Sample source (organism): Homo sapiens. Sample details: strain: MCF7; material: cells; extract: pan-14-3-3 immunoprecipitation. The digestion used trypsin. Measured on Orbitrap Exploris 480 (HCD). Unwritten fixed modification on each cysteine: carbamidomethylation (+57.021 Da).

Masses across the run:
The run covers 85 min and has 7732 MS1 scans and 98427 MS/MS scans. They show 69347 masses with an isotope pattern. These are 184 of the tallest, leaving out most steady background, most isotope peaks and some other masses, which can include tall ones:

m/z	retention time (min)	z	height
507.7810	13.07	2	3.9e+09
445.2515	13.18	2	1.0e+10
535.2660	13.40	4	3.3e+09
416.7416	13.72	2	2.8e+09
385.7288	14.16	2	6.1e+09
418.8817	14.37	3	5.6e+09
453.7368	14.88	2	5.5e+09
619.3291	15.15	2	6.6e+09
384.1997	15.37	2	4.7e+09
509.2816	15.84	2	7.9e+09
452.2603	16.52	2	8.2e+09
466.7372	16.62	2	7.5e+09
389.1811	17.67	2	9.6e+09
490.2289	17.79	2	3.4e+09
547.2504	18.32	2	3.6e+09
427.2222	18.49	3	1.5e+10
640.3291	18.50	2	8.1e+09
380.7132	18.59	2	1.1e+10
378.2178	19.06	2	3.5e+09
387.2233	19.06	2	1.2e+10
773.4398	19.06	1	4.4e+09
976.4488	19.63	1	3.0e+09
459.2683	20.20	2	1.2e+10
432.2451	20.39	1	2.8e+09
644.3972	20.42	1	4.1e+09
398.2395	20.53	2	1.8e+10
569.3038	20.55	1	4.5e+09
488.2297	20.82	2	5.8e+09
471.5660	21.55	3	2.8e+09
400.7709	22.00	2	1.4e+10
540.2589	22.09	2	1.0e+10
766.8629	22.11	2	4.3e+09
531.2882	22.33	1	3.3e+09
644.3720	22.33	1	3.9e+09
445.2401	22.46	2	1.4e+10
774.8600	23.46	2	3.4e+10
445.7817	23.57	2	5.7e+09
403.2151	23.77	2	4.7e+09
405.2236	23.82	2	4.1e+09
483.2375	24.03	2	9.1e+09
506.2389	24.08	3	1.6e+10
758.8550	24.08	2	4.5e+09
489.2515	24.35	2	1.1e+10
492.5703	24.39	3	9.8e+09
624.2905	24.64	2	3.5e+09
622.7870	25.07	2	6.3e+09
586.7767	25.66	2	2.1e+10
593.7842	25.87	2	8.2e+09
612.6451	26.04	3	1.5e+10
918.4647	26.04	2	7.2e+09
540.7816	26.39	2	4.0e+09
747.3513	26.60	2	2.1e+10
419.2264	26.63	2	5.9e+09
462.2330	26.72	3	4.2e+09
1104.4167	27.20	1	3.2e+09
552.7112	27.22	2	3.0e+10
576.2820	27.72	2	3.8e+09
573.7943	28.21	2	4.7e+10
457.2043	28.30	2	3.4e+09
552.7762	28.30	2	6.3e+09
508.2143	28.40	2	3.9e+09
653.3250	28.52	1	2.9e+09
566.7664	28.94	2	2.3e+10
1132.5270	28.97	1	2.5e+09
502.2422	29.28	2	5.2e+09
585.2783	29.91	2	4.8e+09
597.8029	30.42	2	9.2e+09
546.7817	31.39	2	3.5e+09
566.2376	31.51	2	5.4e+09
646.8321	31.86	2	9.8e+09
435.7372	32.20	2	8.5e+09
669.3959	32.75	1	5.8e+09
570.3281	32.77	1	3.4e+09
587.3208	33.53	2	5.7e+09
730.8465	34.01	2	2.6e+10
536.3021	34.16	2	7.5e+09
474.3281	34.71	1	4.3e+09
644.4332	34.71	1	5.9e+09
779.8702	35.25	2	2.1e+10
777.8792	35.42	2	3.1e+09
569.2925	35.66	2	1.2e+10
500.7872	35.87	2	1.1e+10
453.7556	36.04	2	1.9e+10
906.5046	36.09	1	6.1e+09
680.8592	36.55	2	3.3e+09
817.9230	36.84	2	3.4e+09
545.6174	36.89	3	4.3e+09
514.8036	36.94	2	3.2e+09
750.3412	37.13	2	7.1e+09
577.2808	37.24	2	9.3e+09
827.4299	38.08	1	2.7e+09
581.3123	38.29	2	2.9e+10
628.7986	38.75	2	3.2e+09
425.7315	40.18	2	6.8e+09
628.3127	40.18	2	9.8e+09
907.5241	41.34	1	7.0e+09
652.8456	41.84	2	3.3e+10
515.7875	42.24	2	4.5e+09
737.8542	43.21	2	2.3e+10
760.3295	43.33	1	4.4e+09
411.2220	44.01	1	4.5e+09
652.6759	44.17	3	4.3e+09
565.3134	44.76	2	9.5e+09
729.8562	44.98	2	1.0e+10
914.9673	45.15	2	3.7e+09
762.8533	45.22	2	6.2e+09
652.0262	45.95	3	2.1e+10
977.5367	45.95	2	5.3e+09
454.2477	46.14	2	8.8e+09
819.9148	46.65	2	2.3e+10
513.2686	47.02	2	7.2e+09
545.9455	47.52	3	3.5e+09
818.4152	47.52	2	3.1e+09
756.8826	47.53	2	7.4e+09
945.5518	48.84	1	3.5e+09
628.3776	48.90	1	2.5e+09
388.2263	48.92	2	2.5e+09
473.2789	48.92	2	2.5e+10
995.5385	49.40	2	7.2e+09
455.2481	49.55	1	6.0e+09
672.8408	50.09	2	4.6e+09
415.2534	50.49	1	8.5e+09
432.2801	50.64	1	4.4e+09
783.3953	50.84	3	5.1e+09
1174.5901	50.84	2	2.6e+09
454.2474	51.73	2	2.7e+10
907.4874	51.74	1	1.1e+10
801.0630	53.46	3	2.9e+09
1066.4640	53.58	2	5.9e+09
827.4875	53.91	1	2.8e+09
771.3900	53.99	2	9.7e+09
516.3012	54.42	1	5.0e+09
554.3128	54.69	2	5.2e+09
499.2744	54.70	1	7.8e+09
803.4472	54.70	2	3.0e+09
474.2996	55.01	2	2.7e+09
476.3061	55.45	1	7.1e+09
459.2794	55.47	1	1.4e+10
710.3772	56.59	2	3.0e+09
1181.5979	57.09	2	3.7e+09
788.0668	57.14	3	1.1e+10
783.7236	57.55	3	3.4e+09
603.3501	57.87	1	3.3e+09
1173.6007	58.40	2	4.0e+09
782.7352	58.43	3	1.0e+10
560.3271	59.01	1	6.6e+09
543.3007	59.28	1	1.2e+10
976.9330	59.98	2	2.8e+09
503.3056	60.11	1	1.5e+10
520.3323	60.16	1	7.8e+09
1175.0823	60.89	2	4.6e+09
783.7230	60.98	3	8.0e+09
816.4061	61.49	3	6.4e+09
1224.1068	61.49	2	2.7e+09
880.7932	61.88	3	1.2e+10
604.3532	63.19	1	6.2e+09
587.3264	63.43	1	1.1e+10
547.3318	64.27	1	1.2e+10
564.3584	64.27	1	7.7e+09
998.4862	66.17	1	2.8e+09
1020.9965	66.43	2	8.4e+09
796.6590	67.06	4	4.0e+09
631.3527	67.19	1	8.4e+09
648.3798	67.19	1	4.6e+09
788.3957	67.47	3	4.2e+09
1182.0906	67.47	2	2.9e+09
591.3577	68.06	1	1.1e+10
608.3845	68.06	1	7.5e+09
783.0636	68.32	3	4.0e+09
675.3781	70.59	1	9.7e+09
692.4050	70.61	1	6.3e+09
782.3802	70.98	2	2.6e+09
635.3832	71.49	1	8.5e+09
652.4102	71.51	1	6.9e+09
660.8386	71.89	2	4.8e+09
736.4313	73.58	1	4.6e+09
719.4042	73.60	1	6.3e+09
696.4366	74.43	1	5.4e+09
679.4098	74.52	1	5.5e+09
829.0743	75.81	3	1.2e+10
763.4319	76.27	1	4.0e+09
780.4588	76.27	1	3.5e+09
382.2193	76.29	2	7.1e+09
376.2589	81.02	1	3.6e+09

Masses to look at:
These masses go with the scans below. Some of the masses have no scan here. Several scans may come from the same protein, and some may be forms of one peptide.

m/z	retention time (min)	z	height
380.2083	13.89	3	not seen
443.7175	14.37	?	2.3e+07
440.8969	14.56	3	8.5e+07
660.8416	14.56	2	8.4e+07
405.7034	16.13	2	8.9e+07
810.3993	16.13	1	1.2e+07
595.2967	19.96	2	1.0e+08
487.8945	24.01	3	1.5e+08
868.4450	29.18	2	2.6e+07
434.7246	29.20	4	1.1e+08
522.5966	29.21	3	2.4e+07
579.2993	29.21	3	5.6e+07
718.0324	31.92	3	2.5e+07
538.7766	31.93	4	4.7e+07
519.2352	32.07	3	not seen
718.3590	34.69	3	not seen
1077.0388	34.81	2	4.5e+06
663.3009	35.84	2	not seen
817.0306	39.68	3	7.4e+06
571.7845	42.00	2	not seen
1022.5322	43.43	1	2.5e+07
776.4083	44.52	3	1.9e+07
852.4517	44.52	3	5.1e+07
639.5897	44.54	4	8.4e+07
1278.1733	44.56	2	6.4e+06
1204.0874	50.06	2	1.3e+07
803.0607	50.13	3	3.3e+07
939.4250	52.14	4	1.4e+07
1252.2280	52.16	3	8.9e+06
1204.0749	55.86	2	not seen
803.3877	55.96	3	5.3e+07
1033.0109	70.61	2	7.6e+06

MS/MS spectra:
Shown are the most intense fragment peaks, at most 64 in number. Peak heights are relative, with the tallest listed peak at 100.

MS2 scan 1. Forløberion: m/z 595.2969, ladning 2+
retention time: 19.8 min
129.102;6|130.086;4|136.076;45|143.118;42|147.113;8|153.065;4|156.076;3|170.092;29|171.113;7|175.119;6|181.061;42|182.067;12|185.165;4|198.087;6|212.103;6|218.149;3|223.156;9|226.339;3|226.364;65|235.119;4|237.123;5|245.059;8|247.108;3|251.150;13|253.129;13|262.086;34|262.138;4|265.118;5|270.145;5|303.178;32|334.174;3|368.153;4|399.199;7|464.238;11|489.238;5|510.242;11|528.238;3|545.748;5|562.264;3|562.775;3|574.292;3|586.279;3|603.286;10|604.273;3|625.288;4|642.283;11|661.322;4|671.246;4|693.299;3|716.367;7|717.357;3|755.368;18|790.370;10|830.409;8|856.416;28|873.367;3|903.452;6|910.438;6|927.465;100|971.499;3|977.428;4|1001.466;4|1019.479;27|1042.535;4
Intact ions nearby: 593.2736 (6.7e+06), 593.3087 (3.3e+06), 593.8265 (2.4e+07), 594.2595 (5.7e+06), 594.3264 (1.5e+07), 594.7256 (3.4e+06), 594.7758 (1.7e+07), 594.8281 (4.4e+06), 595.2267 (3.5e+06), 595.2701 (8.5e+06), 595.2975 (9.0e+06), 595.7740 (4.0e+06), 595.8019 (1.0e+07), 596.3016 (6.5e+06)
Ranked matches:
1) GIYTLNEHDK [0.99]
Protein: Protein FAM83B (FAM83B, Q5T0W9)
Peak assignments:
y1-H2O	129.10
y1-NH3	130.09
imm(Y)	136.08
a2	143.12
y1	147.11
b2	171.11
y2	262.14
b3	334.17
y3	399.20
y8++	510.24
y4	528.24
y5	642.28
y6	755.37
y7	856.42
b8-H2O	910.44
y8-H2O	1001.47
y8	1019.48

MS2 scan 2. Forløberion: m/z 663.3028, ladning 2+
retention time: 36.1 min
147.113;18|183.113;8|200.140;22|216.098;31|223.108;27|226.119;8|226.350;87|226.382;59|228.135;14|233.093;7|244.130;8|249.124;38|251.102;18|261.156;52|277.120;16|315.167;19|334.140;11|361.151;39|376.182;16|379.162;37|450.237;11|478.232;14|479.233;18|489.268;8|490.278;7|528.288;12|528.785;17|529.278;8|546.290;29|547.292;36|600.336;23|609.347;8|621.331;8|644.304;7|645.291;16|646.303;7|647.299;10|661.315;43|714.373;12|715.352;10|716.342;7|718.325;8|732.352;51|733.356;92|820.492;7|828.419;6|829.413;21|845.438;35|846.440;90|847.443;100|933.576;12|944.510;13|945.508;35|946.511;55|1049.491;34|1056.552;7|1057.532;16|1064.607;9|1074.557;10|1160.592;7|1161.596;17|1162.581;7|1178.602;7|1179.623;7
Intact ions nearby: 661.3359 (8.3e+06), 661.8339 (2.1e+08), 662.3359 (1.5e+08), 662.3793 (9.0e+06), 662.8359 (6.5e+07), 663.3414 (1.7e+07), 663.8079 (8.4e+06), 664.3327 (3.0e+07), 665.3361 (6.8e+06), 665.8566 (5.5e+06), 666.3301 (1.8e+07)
Ranked matches:
1) FEGYDNPENLK [0.85]
2) other [0.15]
Protein: Protein FAM83B (FAM83B, Q5T0W9)
Peak assignments:
y1	147.11
a2	249.12
b2	277.12
b3	334.14
y5	600.34
y6	714.37
y7	829.41
y9	1049.49

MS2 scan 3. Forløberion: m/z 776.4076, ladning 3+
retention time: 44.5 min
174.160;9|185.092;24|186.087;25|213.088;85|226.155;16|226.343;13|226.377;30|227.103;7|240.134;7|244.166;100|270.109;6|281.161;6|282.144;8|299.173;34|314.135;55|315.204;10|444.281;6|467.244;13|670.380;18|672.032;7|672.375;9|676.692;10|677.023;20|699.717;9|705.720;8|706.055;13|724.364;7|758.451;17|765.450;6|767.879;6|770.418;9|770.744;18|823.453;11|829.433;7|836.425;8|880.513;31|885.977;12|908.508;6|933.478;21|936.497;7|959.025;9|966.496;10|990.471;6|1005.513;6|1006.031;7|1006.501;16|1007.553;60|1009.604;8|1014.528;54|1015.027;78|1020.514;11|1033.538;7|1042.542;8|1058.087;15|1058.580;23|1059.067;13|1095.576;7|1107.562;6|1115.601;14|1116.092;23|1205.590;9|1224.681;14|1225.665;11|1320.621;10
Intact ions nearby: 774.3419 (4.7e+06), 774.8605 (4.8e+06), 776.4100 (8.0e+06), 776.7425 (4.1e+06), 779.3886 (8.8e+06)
Ranked matches:
1) PDTPTNVQHLTDKPLPESIPK [0.90]
Protein: Protein FAM83B (FAM83B, Q5T0W9)
Peak assignments:
a2	185.09
b2	213.09
y2-H2O	226.16
PE internal	227.10
y2	244.17
b3	314.14
y4	444.28
y6	670.38
y19+++	705.72
y19+++ 13C	706.06
b13++	724.36
y7-H2O	765.45
prec-H2O+++	770.42
prec-NH3+++	770.74
b15++	829.43
y8	880.51
y16++	908.51
b17-H2O++	933.48
y17++	959.03
b9	990.47
y18++	1007.55
b19-H2O++	1033.54
b19++	1042.54
y19++	1058.09
y19++ 13C	1058.58
y20++	1115.60
y11	1224.68

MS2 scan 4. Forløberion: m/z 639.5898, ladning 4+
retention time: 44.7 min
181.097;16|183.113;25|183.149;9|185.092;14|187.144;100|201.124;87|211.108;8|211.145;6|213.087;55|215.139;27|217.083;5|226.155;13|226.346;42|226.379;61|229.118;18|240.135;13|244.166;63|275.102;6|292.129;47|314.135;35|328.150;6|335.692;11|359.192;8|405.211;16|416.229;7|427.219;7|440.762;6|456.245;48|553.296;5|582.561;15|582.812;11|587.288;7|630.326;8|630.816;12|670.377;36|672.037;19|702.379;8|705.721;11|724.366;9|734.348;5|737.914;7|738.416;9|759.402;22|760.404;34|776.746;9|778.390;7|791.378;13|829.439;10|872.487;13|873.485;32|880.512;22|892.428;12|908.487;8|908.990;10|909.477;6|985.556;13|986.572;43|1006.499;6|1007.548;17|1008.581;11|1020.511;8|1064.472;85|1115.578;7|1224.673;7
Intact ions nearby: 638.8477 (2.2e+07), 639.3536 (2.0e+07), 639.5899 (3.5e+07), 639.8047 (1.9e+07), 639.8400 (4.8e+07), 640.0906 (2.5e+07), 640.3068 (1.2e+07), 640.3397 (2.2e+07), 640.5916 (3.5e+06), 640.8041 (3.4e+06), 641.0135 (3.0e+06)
Relative to scan 3, this peptide measures about 228.13 Da heavier. Recurring here: scan 3's y2, y6, y8, y11, y16++, y18++, y19+++ and y20++.
Ranked matches:
1) EVPDTPTNVQHLTDKPLPESIPK [0.90]
Protein: Protein FAM83B (FAM83B, Q5T0W9)
Peak assignments:
a2	201.12
b2-H2O	211.11
y2-H2O	226.16
b2	229.12
y2	244.17
PDT internal	314.14
y6++	335.69
LPES internal	427.22
y8++	440.76
y21++++	582.56
y21++++ 13C	582.81
y6	670.38
y18+++	672.04
y19+++	705.72
y13++	737.91
y13++ 13C	738.42
y8	880.51
y16++	908.49
y16++ 13C	908.99
y18++	1007.55
y20++	1115.58
y11	1224.67
Probably mixed in: TLGDTGFMPPDK [z=2] - b2 215.14, y3 359.19, y4 456.25, y5 587.29, y6 734.35, y7 791.38, y8 892.43, y10 1064.47

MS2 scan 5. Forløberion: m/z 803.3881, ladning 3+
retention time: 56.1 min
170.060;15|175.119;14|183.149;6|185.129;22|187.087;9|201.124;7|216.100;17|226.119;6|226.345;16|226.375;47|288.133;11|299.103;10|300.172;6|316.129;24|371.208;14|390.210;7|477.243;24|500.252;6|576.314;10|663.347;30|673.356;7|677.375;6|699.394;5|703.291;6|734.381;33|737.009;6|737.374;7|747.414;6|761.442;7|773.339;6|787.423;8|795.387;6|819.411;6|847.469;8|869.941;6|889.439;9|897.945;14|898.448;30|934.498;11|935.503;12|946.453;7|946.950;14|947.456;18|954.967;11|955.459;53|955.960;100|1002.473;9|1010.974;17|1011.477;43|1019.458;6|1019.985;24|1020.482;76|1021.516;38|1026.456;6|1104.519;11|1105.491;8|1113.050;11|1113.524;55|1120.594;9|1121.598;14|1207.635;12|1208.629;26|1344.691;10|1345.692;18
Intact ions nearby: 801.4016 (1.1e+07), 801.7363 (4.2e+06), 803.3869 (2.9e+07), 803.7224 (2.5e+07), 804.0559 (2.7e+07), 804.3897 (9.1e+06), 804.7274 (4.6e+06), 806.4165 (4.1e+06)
Ranked matches:
1) ALWEN(deam)GTYQHSVSSLASVSSQR [0.50]
2) ALWENGTYQ(deam)HSVSSLASVSSQR [0.45]
Positional isomers that this scan does not fully resolve.
Protein: Protein FAM83B (FAM83B, Q5T0W9)
Peak assignments, assuming the first:
y1	175.12
b2	185.13
b3	371.21
y3	390.21
y4	477.24
b4	500.25
y5	576.31
y6	663.35
y7	734.38
b7	773.34
y8	847.47
y9	934.50
y9 13C	935.50
y18-NH3++	946.45
y18-NH3++ 13C	946.95
y18-NH3++ 13C2	947.46
y18++	954.97
y19-NH3++	1010.97
y10	1021.52
y11	1120.59
y12	1207.64
y13	1344.69

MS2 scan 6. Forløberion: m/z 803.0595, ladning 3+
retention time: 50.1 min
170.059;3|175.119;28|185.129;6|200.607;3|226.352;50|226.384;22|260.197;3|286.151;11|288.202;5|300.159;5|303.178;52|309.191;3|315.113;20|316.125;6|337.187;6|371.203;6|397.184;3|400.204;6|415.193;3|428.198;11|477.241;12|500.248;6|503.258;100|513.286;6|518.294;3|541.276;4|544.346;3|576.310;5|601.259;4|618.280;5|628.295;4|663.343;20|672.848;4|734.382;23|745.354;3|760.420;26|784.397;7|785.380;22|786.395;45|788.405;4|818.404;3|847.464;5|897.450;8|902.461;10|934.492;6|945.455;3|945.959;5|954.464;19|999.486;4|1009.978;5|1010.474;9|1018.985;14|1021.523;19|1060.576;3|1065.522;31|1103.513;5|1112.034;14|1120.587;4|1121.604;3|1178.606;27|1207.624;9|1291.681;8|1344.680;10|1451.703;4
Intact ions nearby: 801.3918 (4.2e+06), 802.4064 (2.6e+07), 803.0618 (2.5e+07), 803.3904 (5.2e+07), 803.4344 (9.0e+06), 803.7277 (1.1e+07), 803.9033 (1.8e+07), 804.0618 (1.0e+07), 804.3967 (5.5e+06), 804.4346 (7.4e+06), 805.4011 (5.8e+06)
Ranked matches:
1) ALWENGTYQHSVSSLASVSSQR [0.99]
Protein: Protein FAM83B (FAM83B, Q5T0W9)
Peak assignments:
y1	175.12
b2	185.13
y2-NH3	286.15
y2	303.18
b3	371.20
y4	477.24
b4	500.25
y5	576.31
y6	663.34
y13++	672.85
y7	734.38
y15++	818.40
y8	847.46
y17++	897.45
y9	934.49
y18-H2O++	945.46
y18-NH3++	945.96
y18++	954.46
y19-H2O++	1009.98
y19-NH3++	1010.47
y19++	1018.99
y10	1021.52
y20-NH3++	1103.51
y20++	1112.03
y11	1120.59
y12	1207.62
y13	1344.68
Probably mixed in: GPCIIYNEDNGIIK [z=2] - y2 260.20, b3 315.11, b4 428.20, b5 541.28, y5 544.35, y8 902.46, y9 1065.52, y10 1178.61, y11 1291.68

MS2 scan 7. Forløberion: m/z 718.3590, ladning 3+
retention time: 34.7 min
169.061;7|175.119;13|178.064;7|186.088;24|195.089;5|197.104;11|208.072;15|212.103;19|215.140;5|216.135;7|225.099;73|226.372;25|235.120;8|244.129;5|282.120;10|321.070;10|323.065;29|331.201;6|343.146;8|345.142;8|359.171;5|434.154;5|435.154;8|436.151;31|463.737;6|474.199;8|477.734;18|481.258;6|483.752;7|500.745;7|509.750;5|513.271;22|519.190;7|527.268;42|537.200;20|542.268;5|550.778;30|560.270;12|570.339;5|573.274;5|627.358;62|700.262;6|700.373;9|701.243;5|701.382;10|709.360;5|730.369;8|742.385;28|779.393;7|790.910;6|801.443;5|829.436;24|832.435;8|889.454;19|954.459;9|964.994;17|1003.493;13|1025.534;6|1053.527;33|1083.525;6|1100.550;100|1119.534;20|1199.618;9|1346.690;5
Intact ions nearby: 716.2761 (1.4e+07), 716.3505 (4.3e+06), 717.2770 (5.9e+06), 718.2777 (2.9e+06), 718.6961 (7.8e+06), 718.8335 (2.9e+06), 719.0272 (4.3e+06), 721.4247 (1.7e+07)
Ranked matches:
1) SHGYKPHFVPNFN(deam)GPNAIR [0.99]
Protein: Protein FAM83B (FAM83B, Q5T0W9)
Peak assignments:
y1	175.12
NA internal	186.09
HG internal	195.09
a2	197.10
PN internal	212.10
b2	225.10
PH internal	235.12
b3	282.12
PNF internal	359.17
PNFN(deam) internal	474.20
b8++	477.73
PHFV internal	481.26
b9++	527.27
y10-NH3++	542.27
y10++	550.78
y5	570.34
b5	573.27
y6	627.36
y7	742.39
y14++	790.91
y8	889.45
b8	954.46
y17++	964.99
y9	1003.49
a9	1025.53
b9	1053.53
y10-NH3	1083.53
y10	1100.55
y11	1199.62
y12	1346.69

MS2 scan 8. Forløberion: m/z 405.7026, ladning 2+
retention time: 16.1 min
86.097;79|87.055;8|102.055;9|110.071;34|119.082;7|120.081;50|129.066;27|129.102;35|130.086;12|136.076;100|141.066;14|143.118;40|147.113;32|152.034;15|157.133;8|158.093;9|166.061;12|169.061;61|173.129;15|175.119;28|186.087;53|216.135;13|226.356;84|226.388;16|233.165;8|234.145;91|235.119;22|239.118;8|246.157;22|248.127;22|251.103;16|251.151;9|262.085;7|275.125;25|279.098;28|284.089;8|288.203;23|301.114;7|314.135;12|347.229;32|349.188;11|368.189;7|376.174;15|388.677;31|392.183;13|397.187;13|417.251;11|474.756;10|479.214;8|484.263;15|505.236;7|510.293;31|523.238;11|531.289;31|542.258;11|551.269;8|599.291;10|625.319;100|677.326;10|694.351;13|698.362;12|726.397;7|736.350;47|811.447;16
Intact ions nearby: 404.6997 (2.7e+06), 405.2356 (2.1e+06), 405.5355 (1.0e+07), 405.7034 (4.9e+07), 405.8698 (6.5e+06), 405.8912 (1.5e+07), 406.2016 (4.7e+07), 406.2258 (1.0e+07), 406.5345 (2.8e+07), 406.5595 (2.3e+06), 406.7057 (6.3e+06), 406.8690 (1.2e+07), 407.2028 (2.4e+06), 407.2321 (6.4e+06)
Ranked matches:
1) GQDYLSK [0.99]
Protein: Protein FAM83B (FAM83B, Q5T0W9)
Peak assignments:
imm(L/I)	86.10
y1-H2O	129.10
y1-NH3	130.09
imm(Y)	136.08
y1	147.11
a2	158.09
b2-NH3	169.06
b2	186.09
y2-H2O	216.14
y2	234.15
DY-CO internal	251.10
DY internal	279.10
b3-NH3	284.09
b3	301.11
y3	347.23
y6-H2O++	368.19
DYL internal	392.18
prec-NH3++	397.19
DYLS internal	479.21
y4	510.29
y5	625.32
y6-NH3	736.35

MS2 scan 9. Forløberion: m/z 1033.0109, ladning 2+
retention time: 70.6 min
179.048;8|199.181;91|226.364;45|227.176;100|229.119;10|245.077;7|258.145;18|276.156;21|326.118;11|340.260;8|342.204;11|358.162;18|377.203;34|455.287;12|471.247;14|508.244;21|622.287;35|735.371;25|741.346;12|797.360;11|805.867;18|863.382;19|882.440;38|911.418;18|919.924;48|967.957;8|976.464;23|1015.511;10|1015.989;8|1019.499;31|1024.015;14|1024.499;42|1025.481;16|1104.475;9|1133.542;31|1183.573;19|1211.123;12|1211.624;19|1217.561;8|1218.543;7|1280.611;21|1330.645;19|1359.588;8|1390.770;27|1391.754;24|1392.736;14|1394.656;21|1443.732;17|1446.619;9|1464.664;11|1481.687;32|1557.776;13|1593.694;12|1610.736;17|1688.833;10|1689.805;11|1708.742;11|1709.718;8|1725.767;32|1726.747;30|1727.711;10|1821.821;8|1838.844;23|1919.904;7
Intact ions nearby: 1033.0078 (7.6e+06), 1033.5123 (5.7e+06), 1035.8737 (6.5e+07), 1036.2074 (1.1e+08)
Ranked matches:
1) ILLDESNFNHFLNMTEK [0.99]
Protein: Protein FAM83B (FAM83B, Q5T0W9)
Peak assignments:
a2	199.18
b2	227.18
LD internal	229.12
DE internal	245.08
y2-H2O	258.15
y2	276.16
b3	340.26
LLD internal	342.20
LDE internal	358.16
y3	377.20
b4	455.29
LLDE internal	471.25
y4	508.24
y5	622.29
y6	735.37
y12++	741.35
y13-NH3++	797.36
y13++	805.87
y14++	863.38
y7	882.44
y15-NH3++	911.42
y15++	919.92
y16-NH3++	967.96
y16++	976.46
y8	1019.50
prec-NH3++	1024.50
y9	1133.54
b10	1183.57
y10	1280.61
b11	1330.65
y11	1394.66
b12	1443.73
y12-NH3	1464.66
y12	1481.69
b13	1557.78
y13-NH3	1593.69
y13	1610.74
y14-NH3	1708.74
y14	1725.77
y15-NH3	1821.82
y15	1838.84

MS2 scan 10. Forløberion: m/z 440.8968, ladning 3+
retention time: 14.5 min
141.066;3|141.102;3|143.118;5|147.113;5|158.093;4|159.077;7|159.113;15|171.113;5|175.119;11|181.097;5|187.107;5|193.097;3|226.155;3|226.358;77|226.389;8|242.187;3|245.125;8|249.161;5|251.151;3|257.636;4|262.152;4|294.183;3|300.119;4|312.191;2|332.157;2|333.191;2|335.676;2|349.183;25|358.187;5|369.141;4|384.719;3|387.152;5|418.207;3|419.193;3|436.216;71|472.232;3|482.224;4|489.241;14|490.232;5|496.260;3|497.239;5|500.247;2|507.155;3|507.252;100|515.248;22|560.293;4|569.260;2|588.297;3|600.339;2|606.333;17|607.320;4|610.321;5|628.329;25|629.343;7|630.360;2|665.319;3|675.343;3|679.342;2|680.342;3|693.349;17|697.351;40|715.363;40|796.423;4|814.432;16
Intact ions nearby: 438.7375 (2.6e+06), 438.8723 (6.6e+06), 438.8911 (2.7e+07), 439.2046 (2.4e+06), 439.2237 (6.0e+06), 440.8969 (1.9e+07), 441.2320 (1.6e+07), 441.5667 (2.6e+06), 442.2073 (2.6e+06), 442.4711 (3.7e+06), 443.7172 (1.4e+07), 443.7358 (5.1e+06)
Ranked matches:
1) KPSDSLSVASSSR [0.99]
Protein: Protein FAM83B (FAM83B, Q5T0W9)
Peak assignments:
AS-H2O internal	141.07
VA-CO internal	143.12
y1-NH3	158.09
AS internal	159.08
SV-CO internal	159.11
VA internal	171.11
y1	175.12
SV internal	187.11
b2	226.16
y2-NH3	245.13
y2	262.15
PSD internal	300.12
y3-NH3	332.16
y3	349.18
b7++	358.19
PSDS internal	387.15
y4-H2O	418.21
y4-NH3	419.19
y4	436.22
y5-H2O	489.24
y5-NH3	490.23
b5-H2O	497.24
y5	507.25
b5	515.25
a6	600.34
b6-H2O	610.32
b6	628.33
y7-H2O	675.34
y7	693.35
b7-H2O	697.35
b7	715.36
b8-H2O	796.42
b8	814.43

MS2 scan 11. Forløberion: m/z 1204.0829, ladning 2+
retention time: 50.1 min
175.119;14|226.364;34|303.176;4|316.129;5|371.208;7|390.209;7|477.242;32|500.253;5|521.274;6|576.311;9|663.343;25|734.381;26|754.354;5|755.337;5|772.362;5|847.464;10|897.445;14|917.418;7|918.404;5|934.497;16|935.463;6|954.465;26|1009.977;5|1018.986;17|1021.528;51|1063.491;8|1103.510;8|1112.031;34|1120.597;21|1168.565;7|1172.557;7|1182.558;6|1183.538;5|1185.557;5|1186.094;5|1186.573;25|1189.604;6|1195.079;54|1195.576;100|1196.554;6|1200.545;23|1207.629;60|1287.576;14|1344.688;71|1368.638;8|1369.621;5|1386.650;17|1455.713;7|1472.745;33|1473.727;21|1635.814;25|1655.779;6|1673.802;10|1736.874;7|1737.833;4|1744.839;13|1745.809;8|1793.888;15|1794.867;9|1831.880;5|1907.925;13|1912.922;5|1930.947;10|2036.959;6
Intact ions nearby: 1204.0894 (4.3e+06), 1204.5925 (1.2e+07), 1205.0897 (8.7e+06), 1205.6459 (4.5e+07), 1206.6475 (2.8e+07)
The same neutral mass as scan 6, in a different charge state and at about the same time. The peaks in common include that scan's y10, y11, y12, y13, y17++, y18++, y19++ and y20++.
Ranked matches:
1) ALWENGTYQHSVSSLASVSSQR [0.99]
Protein: Protein FAM83B (FAM83B, Q5T0W9)
Peak assignments:
y1	175.12
y2	303.18
WE internal	316.13
b3	371.21
y3	390.21
y4	477.24
b4	500.25
y5	576.31
y6	663.34
y7	734.38
b7-H2O	754.35
b7-NH3	755.34
b7	772.36
y8	847.46
y17++	897.45
b8-H2O	917.42
b8-NH3	918.40
y9	934.50
y18++	954.47
y19-H2O++	1009.98
y19++	1018.99
y10	1021.53
b9	1063.49
y20-NH3++	1103.51
y20++	1112.03
y11	1120.60
y21++	1168.57
a10	1172.56
prec-H2O++	1195.08
prec-NH3++	1195.58
b10	1200.55
y12	1207.63
b11	1287.58
y13	1344.69
b12-H2O	1368.64
b12-NH3	1369.62
b12	1386.65
y14-NH3	1455.71
y14	1472.75
y15	1635.81
b15-H2O	1655.78
b15	1673.80
b16	1744.84
y17	1793.89
b17	1831.88
y18	1907.93
b18-H2O	1912.92
b18	1930.95
y19	2036.96

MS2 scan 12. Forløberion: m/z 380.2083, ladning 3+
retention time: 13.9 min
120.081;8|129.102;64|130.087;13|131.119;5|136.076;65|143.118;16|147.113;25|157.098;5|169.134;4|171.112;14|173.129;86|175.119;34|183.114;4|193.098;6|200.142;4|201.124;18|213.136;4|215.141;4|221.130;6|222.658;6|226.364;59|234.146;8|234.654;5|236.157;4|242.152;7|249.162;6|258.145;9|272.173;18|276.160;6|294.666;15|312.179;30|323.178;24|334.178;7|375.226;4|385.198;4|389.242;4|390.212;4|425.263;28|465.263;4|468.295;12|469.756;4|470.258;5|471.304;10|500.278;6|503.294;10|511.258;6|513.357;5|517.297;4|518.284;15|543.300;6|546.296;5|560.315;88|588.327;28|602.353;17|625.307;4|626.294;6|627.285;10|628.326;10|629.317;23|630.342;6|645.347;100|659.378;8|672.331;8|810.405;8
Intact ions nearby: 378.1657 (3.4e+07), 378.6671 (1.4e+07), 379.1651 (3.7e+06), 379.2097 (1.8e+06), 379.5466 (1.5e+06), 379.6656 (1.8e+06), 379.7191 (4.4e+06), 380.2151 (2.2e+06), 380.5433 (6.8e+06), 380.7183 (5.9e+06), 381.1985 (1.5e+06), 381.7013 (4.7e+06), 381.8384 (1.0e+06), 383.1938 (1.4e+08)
Relative to scan 8, the neutral mass is about 328.21 Da heavier. Shared peaks include that scan's y1, y2 and y5. Moved by the same mass: scan 8's b3 to 629.32 (b6 here).
Ranked matches:
1) TVKGQDYLSK [0.99]
Protein: Protein FAM83B (FAM83B, Q5T0W9)
Peak assignments:
y1-H2O	129.10
y1-NH3	130.09
imm(Y)	136.08
y1	147.11
a2	173.13
b2-H2O	183.11
b2	201.12
y2	234.15
y8++	469.76
y8++ 13C	470.26
y5	625.31
b6	629.32
y7	810.41

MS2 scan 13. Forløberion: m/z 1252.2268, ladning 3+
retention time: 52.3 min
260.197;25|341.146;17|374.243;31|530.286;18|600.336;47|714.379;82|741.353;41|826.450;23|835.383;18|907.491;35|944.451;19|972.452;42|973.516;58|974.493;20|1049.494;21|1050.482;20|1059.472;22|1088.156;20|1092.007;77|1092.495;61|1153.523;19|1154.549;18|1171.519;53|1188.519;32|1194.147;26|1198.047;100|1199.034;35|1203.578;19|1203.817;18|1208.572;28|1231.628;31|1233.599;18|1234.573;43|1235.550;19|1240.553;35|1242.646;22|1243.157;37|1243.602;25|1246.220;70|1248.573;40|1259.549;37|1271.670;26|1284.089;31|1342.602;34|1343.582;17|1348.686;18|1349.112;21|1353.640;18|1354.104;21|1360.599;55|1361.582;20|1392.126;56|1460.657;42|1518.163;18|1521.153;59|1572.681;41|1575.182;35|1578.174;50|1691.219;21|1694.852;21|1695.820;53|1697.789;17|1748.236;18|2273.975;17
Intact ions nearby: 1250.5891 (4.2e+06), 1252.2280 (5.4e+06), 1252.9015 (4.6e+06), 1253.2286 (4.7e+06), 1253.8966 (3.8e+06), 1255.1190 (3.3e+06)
Compared with scan 2, the neutral mass is about 2429.07 Da heavier. The peaks in common include scan 2's y5, y6 and y9.
Ranked matches:
1) IESYLNDHSEATPDSNGSALGDRFEGYDNPENLK [0.90]
Protein: Protein FAM83B (FAM83B, Q5T0W9)
Peak assignments:
y2	260.20
NPE internal	341.15
y3	374.24
y5	600.34
y6	714.38
y12++	741.35
b7	835.38
a8	944.45
b8	972.45
y9	1049.49
b9	1059.47
y20++	1092.01
y32+++	1171.52
b10	1188.52
y22++	1198.05
prec-H2O+++	1246.22
y23++	1248.57
b11	1259.55
y24++	1284.09
b12-H2O	1342.60
b12-NH3	1343.58
b12	1360.60
y26++	1392.13
y27++	1460.66
y28++	1518.16
b28++	1521.15
b14	1572.68
y29++	1575.18
b29++	1578.17
b31++	1691.22
b32++	1748.24
b22	2273.98

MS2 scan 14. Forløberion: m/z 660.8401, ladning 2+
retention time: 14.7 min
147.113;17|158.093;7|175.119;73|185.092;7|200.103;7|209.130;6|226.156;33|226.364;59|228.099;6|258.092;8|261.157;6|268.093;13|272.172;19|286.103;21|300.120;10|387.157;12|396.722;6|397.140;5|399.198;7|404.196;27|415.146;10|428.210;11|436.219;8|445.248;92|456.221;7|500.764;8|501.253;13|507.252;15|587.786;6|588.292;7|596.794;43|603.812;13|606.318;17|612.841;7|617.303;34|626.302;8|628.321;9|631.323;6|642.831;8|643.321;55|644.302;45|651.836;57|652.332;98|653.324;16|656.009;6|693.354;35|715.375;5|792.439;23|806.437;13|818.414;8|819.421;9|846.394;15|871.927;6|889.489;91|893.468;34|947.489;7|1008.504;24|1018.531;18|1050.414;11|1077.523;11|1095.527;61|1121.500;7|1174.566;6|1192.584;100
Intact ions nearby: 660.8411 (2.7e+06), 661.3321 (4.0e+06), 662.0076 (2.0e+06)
The same neutral mass as scan 10, at another charge and at about the same time. Recurring here: that scan's b2, y1, y4, y5 and y7.
Ranked matches:
1) KPSDSLSVASSSR [0.99]
Protein: Protein FAM83B (FAM83B, Q5T0W9)
Peak assignments:
y1-NH3	158.09
y1	175.12
PS internal	185.09
b2-NH3	209.13
b2	226.16
PSD internal	300.12
b4	428.21
y4	436.22
y5	507.25
y12-H2O++	587.79
y12-H2O++ 13C	588.29
y12++	596.79
y6	606.32
prec-H2O++	651.84
prec-NH3++	652.33
y7	693.35
y8	806.44
y9	893.47
y10	1008.50
y11-H2O	1077.52
y11	1095.53
y12-H2O	1174.57
y12	1192.58

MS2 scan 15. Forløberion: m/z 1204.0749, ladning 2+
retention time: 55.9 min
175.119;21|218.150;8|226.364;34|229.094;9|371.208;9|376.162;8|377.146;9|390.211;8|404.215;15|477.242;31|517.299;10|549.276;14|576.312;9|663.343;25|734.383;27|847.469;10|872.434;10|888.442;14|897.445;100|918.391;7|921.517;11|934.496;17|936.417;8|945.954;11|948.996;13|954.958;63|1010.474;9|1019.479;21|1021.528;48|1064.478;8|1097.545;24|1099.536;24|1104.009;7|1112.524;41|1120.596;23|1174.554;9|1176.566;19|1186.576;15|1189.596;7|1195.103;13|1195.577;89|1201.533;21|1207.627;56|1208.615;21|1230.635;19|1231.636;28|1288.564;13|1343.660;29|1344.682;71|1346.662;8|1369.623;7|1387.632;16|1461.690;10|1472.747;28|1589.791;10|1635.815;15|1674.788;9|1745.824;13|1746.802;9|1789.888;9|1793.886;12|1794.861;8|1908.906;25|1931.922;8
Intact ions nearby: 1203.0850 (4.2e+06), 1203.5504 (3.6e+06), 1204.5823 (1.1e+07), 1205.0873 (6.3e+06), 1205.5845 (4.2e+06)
Same precursor as scan 11, but 6 min later. Recurring here: that scan's y10, y11, y12, y13, y14, y15, y17 and y17++.
Ranked matches:
1) ALWENGTYQHSVSSLASVSSQR [0.90]
Protein: Protein FAM83B (FAM83B, Q5T0W9)
Peak assignments:
y1	175.12
b3	371.21
y3	390.21
y4	477.24
y5	576.31
y6	663.34
y7	734.38
y8	847.47
y17-H2O++	888.44
y17++	897.45
b8-NH3	918.39
y9	934.50
y18-NH3++	945.95
y19-NH3++	1010.47
y10	1021.53
y11	1120.60
prec-NH3++	1195.58
y12	1207.63
y13	1344.68
b12-NH3	1369.62
y14	1472.75
y15	1635.82
y17	1793.89

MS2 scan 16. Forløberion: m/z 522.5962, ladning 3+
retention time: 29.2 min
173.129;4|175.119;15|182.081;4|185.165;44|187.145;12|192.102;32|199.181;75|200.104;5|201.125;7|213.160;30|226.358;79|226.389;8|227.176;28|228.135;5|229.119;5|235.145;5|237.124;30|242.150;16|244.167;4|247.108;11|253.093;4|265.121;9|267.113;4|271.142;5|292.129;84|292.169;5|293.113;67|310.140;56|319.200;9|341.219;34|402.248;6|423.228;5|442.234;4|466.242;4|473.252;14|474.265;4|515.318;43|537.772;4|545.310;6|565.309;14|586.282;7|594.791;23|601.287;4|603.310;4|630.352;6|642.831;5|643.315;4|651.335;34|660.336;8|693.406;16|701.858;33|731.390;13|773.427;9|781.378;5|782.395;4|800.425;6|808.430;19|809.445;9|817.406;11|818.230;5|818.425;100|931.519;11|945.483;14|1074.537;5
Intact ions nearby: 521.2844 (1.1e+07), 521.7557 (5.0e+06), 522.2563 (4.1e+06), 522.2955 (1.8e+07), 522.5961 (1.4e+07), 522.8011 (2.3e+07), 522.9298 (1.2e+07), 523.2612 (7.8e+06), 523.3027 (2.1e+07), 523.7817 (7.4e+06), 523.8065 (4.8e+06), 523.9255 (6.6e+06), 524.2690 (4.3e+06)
Ranked matches:
1) YTLNEHDKYNIR [0.99]
Protein: Protein FAM83B (FAM83B, Q5T0W9)
Peak assignments:
y1	175.12
a2	237.12
b2-H2O	247.11
b2	265.12
y3	402.25
y7++	473.25
y8++	537.77
y4	565.31
y9-NH3++	586.28
y9++	594.79
y10-NH3++	642.83
y10++	651.34
y5	693.41
y11++	701.86
y6	808.43
y7	945.48
y8	1074.54

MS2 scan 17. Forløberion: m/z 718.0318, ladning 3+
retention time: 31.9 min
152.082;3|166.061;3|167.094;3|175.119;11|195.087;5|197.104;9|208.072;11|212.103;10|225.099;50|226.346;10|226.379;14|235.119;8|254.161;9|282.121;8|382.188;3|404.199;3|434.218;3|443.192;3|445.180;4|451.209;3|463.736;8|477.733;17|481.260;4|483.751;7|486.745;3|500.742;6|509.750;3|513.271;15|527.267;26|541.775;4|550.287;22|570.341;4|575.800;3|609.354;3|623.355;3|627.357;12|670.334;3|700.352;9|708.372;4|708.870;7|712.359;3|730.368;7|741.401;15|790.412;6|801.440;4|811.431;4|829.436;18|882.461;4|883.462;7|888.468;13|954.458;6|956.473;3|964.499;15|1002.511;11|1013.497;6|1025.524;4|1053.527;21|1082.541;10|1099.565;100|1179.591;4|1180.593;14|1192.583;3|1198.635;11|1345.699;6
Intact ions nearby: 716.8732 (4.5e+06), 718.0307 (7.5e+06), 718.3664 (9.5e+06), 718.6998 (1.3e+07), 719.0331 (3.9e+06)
Compared with scan 7, this peptide measures about 0.98 Da lighter. Shared peaks include that scan's b3, b8, b8++, b9, b9++, y1, y5 and y6. Moved by the same mass, divided by the ion's charge: that scan's y7 to 741.40, y8 to 888.47, y9 to 1002.51, y10 to 1099.57, y10++ to 550.29.
Ranked matches:
1) SHGYKPHFVPNFNGPNAIR [0.99]
Protein: Protein FAM83B (FAM83B, Q5T0W9)
Peak assignments:
HG-CO internal	167.09
y1	175.12
HG internal	195.09
a2	197.10
PN internal	212.10
b2	225.10
PH internal	235.12
b3	282.12
PHF internal	382.19
b7++	404.20
b4	445.18
b8++	477.73
PHFV internal	481.26
b9++	527.27
y10-NH3++	541.78
y10++	550.29
y5	570.34
y6	627.36
b6	670.33
prec-NH3+++	712.36
y7	741.40
y14++	790.41
y8	888.47
b8	954.46
y17++	964.50
y9	1002.51
b9	1053.53
y10-NH3	1082.54
y10	1099.57
y11	1198.64
y12	1345.70

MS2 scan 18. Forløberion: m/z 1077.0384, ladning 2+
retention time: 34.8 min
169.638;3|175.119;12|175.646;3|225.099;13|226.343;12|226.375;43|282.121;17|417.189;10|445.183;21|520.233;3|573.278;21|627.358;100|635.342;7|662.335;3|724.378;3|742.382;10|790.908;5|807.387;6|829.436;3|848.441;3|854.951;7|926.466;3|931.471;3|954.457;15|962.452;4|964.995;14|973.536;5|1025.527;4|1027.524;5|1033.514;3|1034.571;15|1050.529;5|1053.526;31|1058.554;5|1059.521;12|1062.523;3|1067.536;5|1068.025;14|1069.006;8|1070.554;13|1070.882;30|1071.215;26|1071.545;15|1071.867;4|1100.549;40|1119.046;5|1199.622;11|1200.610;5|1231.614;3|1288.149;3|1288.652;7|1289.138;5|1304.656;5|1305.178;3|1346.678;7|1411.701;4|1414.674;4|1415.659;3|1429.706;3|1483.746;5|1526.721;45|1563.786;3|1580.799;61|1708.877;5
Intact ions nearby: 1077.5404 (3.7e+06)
Same neutral mass as scan 7, in a different charge state and at about the same time. Recurring here: scan 7's y1, y6, y7, y10, y11, y12, y14++ and y17++.
Ranked matches:
1) SHGYKPHFVPNFN(deam)GPNAIR [0.99]
Protein: Protein FAM83B (FAM83B, Q5T0W9)
Peak assignments:
y1	175.12
b2	225.10
b3	282.12
a4	417.19
b4	445.18
b5	573.28
y6	627.36
y7	742.38
y14++	790.91
b7	807.39
y15++	854.95
a8	926.47
b8	954.46
y17++	965.00
a9	1025.53
y18++	1033.51
b9	1053.53
prec-H2O++	1068.03
y10	1100.55
y11	1199.62
y12	1346.68
b12	1411.70
y13	1483.75
b13	1526.72
y14-NH3	1563.79
y14	1580.80
y15	1708.88

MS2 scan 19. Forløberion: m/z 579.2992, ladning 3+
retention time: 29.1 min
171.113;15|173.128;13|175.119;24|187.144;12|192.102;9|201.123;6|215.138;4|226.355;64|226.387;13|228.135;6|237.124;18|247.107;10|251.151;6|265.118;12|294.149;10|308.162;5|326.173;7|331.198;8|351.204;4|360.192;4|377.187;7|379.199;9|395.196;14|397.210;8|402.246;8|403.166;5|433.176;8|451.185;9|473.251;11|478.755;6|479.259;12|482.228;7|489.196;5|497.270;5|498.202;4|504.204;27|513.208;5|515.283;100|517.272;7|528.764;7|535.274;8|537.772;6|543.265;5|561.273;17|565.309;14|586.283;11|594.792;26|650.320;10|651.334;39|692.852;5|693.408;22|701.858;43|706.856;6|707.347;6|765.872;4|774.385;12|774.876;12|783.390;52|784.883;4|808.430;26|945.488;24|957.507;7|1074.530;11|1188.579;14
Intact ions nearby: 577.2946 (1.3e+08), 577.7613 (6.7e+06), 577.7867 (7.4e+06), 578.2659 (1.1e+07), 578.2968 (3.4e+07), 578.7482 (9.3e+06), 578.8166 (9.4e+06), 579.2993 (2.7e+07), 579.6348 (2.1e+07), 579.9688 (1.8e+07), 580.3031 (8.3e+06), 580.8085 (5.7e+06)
Relative to scan 16, this peptide measures about 170.11 Da heavier. The two peak together, so the shorter may have broken off the longer in the ion source. The peaks in common include scan 16's y6, y7, y7++, y8, y8++, y9++, y10++ and y11++.
Ranked matches:
1) GIYTLNEHDKYNIR [0.99]
Protein: Protein FAM83B (FAM83B, Q5T0W9)
Peak assignments:
b2	171.11
y1	175.12
TL-CO internal	187.14
TL internal	215.14
LN internal	228.14
YT-CO internal	237.12
YT-H2O internal	247.11
YT internal	265.12
y3	402.25
y7++	473.25
y8-H2O++	528.76
y8++	537.77
y4	565.31
y9++	594.79
y10++	651.33
y11-H2O++	692.85
y5	693.41
y11++	701.86
y12-H2O++	774.39
y12-NH3++	774.88
y12++	783.39
y6	808.43
y7	945.49
y8	1074.53
y9	1188.58

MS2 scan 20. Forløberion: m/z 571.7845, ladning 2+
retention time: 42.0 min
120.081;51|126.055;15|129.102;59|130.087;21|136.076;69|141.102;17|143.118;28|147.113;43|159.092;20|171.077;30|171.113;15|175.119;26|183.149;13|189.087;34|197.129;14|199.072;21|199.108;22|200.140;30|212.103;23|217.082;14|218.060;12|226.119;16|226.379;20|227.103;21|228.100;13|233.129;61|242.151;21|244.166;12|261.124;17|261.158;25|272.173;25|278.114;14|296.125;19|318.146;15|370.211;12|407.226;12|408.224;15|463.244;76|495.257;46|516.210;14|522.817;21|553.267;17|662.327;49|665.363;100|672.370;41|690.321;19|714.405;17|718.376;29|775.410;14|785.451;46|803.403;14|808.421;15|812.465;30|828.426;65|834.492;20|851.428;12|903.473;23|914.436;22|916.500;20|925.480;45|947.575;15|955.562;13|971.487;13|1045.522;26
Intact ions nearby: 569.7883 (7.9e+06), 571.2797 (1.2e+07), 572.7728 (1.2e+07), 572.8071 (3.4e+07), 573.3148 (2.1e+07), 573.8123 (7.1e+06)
Ranked matches:
1) ESPYGLSFNK with an M+1 precursor [0.90]
Peak assignments:
imm(F)	120.08
y1-H2O	129.10
y1-NH3	130.09
imm(Y)	136.08
y1	147.11
a2	189.09
b2-H2O	199.07
b2	217.08
y2	261.16
b3-H2O	296.13
PYG internal	318.15
y3	408.22
y8++	463.24
y4	495.26
b5-H2O	516.21
y6	665.36
y7	828.43
y8	925.48

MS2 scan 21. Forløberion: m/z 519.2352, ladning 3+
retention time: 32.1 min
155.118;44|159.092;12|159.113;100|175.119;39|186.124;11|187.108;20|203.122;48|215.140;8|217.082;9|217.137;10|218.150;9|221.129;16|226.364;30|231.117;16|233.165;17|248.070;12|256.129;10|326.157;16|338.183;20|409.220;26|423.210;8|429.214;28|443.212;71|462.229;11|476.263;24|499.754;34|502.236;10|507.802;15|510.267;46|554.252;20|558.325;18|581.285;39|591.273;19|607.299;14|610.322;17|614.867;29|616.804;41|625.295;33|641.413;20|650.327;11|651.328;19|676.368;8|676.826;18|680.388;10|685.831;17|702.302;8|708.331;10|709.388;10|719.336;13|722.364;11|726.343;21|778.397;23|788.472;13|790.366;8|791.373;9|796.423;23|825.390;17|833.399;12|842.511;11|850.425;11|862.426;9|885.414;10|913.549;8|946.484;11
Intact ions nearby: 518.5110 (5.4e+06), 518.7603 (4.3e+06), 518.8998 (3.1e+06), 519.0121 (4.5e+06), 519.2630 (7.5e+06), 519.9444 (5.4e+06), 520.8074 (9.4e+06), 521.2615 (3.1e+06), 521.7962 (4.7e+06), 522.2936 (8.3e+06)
Ranked matches:
1) SCVPSSFAQEESAR with an M+1 precursor [0.90]
Protein: Protein FAM83B (FAM83B, Q5T0W9)
Peak assignments:
y1	175.12
b2	248.07
y4	462.23
y5	591.27
y6-NH3	702.30
y6	719.34
y7	790.37
y7 13C	791.37

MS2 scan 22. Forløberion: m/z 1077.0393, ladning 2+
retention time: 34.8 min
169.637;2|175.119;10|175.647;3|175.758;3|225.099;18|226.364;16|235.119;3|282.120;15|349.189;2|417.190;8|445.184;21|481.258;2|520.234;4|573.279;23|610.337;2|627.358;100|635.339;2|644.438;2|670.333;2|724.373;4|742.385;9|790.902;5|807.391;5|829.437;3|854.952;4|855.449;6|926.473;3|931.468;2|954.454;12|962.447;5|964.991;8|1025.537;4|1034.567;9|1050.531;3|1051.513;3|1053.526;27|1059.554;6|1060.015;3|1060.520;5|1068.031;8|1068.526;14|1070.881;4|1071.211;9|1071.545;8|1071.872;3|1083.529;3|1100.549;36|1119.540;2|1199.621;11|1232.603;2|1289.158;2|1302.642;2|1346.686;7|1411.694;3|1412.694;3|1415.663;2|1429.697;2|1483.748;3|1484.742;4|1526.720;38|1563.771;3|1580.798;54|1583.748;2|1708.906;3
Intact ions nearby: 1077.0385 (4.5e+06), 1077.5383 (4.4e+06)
Same precursor as scan 18 and at about the same time. Shared peaks include scan 18's y11, y12, y13, y14, y14++, y15, y15++ and y17++.
Ranked matches:
1) SHGYKPHFVPNFN(deam)GPNAIR [0.99]
Protein: Protein FAM83B (FAM83B, Q5T0W9)
Peak assignments:
y1	175.12
b2	225.10
PH internal	235.12
b3	282.12
GYK internal	349.19
a4	417.19
b4	445.18
PHFV internal	481.26
b5	573.28
y6-NH3	610.34
y6	627.36
b6	670.33
y7	742.39
y14++	790.90
b7	807.39
y15++	854.95
y15++ 13C	855.45
b8	954.45
y17++	964.99
a9	1025.54
b9	1053.53
prec-H2O++	1068.03
prec-NH3++	1068.53
y10-NH3	1083.53
y10	1100.55
y11	1199.62
y12	1346.69
b12	1411.69
b12 13C	1412.69
y13	1483.75
y13 13C	1484.74
b13	1526.72
y14-NH3	1563.77
y14	1580.80
b14	1583.75
y15	1708.91

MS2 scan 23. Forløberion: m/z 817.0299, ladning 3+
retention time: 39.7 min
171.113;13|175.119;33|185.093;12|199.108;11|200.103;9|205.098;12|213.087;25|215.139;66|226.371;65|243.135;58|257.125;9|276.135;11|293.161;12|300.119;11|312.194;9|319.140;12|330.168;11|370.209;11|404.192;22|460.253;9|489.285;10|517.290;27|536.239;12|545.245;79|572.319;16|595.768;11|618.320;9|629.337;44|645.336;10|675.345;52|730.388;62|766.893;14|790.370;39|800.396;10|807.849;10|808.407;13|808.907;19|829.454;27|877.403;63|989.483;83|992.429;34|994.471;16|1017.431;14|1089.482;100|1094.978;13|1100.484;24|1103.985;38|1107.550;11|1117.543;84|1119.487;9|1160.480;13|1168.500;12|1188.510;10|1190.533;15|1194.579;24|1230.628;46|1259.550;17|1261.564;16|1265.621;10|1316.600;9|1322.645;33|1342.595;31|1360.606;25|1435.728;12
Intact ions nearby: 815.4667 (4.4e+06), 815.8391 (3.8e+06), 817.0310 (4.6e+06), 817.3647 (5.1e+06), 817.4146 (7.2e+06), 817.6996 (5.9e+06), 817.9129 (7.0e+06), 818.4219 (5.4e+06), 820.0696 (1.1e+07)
Against scan 13, this peptide measures about 1305.59 Da lighter. Recurring here: that scan's b10, b11 and b12. Moved by the same mass, divided by the ion's charge: that scan's y22++ to 545.25 (y11++ here), y23++ to 595.77 (y12++ here), y27++ to 807.85 (y16++ here).
Ranked matches:
1) IESYLNDHSEATPDSN(deam)GSALGDR [0.99]
Protein: Protein FAM83B (FAM83B, Q5T0W9)
Peak assignments:
LG internal	171.11
y1	175.12
PD-CO internal	185.09
TP internal	199.11
PD internal	213.09
a2	215.14
b2	243.14
PDS internal	300.12
b3	330.17
y4	460.25
y11-H2O++	536.24
y11++	545.25
y12++	595.77
y6	618.32
y7	675.35
y8	790.37
y16++	807.85
y9	877.40
y10	992.43
y11	1089.48
y21-H2O++	1094.98
y21++	1103.99
y22++	1168.50
b10	1188.51
y12	1190.53
b11	1259.55
y13	1261.56
b12-H2O	1342.60
b12	1360.61

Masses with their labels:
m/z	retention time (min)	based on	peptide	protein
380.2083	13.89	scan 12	TVKGQDYLSK	FAM83B
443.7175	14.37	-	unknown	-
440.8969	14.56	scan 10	KPSDSLSVASSSR	FAM83B
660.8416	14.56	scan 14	KPSDSLSVASSSR	FAM83B
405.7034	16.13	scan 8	GQDYLSK	FAM83B
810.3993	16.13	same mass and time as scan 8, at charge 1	GQDYLSK	FAM83B
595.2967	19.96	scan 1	GIYTLNEHDK	FAM83B
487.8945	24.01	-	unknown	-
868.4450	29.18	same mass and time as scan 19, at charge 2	GIYTLNEHDKYNIR	FAM83B
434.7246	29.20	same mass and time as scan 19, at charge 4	GIYTLNEHDKYNIR	FAM83B
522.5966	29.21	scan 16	YTLNEHDKYNIR	FAM83B
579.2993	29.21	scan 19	GIYTLNEHDKYNIR	FAM83B
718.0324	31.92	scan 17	SHGYKPHFVPNFNGPNAIR	FAM83B
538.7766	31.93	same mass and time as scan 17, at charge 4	SHGYKPHFVPNFNGPNAIR	FAM83B
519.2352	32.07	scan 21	SCVPSSFAQEESAR with an M+1 precursor	FAM83B
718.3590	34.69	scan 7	SHGYKPHFVPNFN(deam)GPNAIR	FAM83B
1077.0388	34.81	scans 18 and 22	SHGYKPHFVPNFN(deam)GPNAIR	FAM83B
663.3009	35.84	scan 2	FEGYDNPENLK	FAM83B
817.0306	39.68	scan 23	IESYLNDHSEATPDSN(deam)GSALGDR	FAM83B
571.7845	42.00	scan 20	ESPYGLSFNK with an M+1 precursor	-
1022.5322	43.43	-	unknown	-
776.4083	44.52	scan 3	PDTPTNVQHLTDKPLPESIPK	FAM83B
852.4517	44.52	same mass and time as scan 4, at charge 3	EVPDTPTNVQHLTDKPLPESIPK	FAM83B
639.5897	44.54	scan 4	EVPDTPTNVQHLTDKPLPESIPK	FAM83B
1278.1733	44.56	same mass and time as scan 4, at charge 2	EVPDTPTNVQHLTDKPLPESIPK	FAM83B
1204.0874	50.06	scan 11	ALWENGTYQHSVSSLASVSSQR	FAM83B
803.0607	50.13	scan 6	ALWENGTYQHSVSSLASVSSQR	FAM83B
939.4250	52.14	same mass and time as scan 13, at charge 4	IESYLNDHSEATPDSNGSALGDRFEGYDNPENLK	FAM83B
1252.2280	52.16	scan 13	IESYLNDHSEATPDSNGSALGDRFEGYDNPENLK	FAM83B
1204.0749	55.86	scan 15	ALWENGTYQHSVSSLASVSSQR	FAM83B
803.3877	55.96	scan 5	ALWEN(deam)GTYQHSVSSLASVSSQR (site uncertain)	FAM83B
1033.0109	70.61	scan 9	ILLDESNFNHFLNMTEK	FAM83B

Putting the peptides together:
- Scans 1, 2, 3, 4, 5, 6, 7, 8, 9, 10, 11, 12, 13, 14, 15, 16, 17, 18, 19, 21, 22 and 23: 15 peptides of Protein FAM83B (FAM83B, Q5T0W9). These scans cover residues 178-194, 209-218, 280-293, 299-320, 341-373, 418-430, 497-530 and 579-601 of its 1011 residues.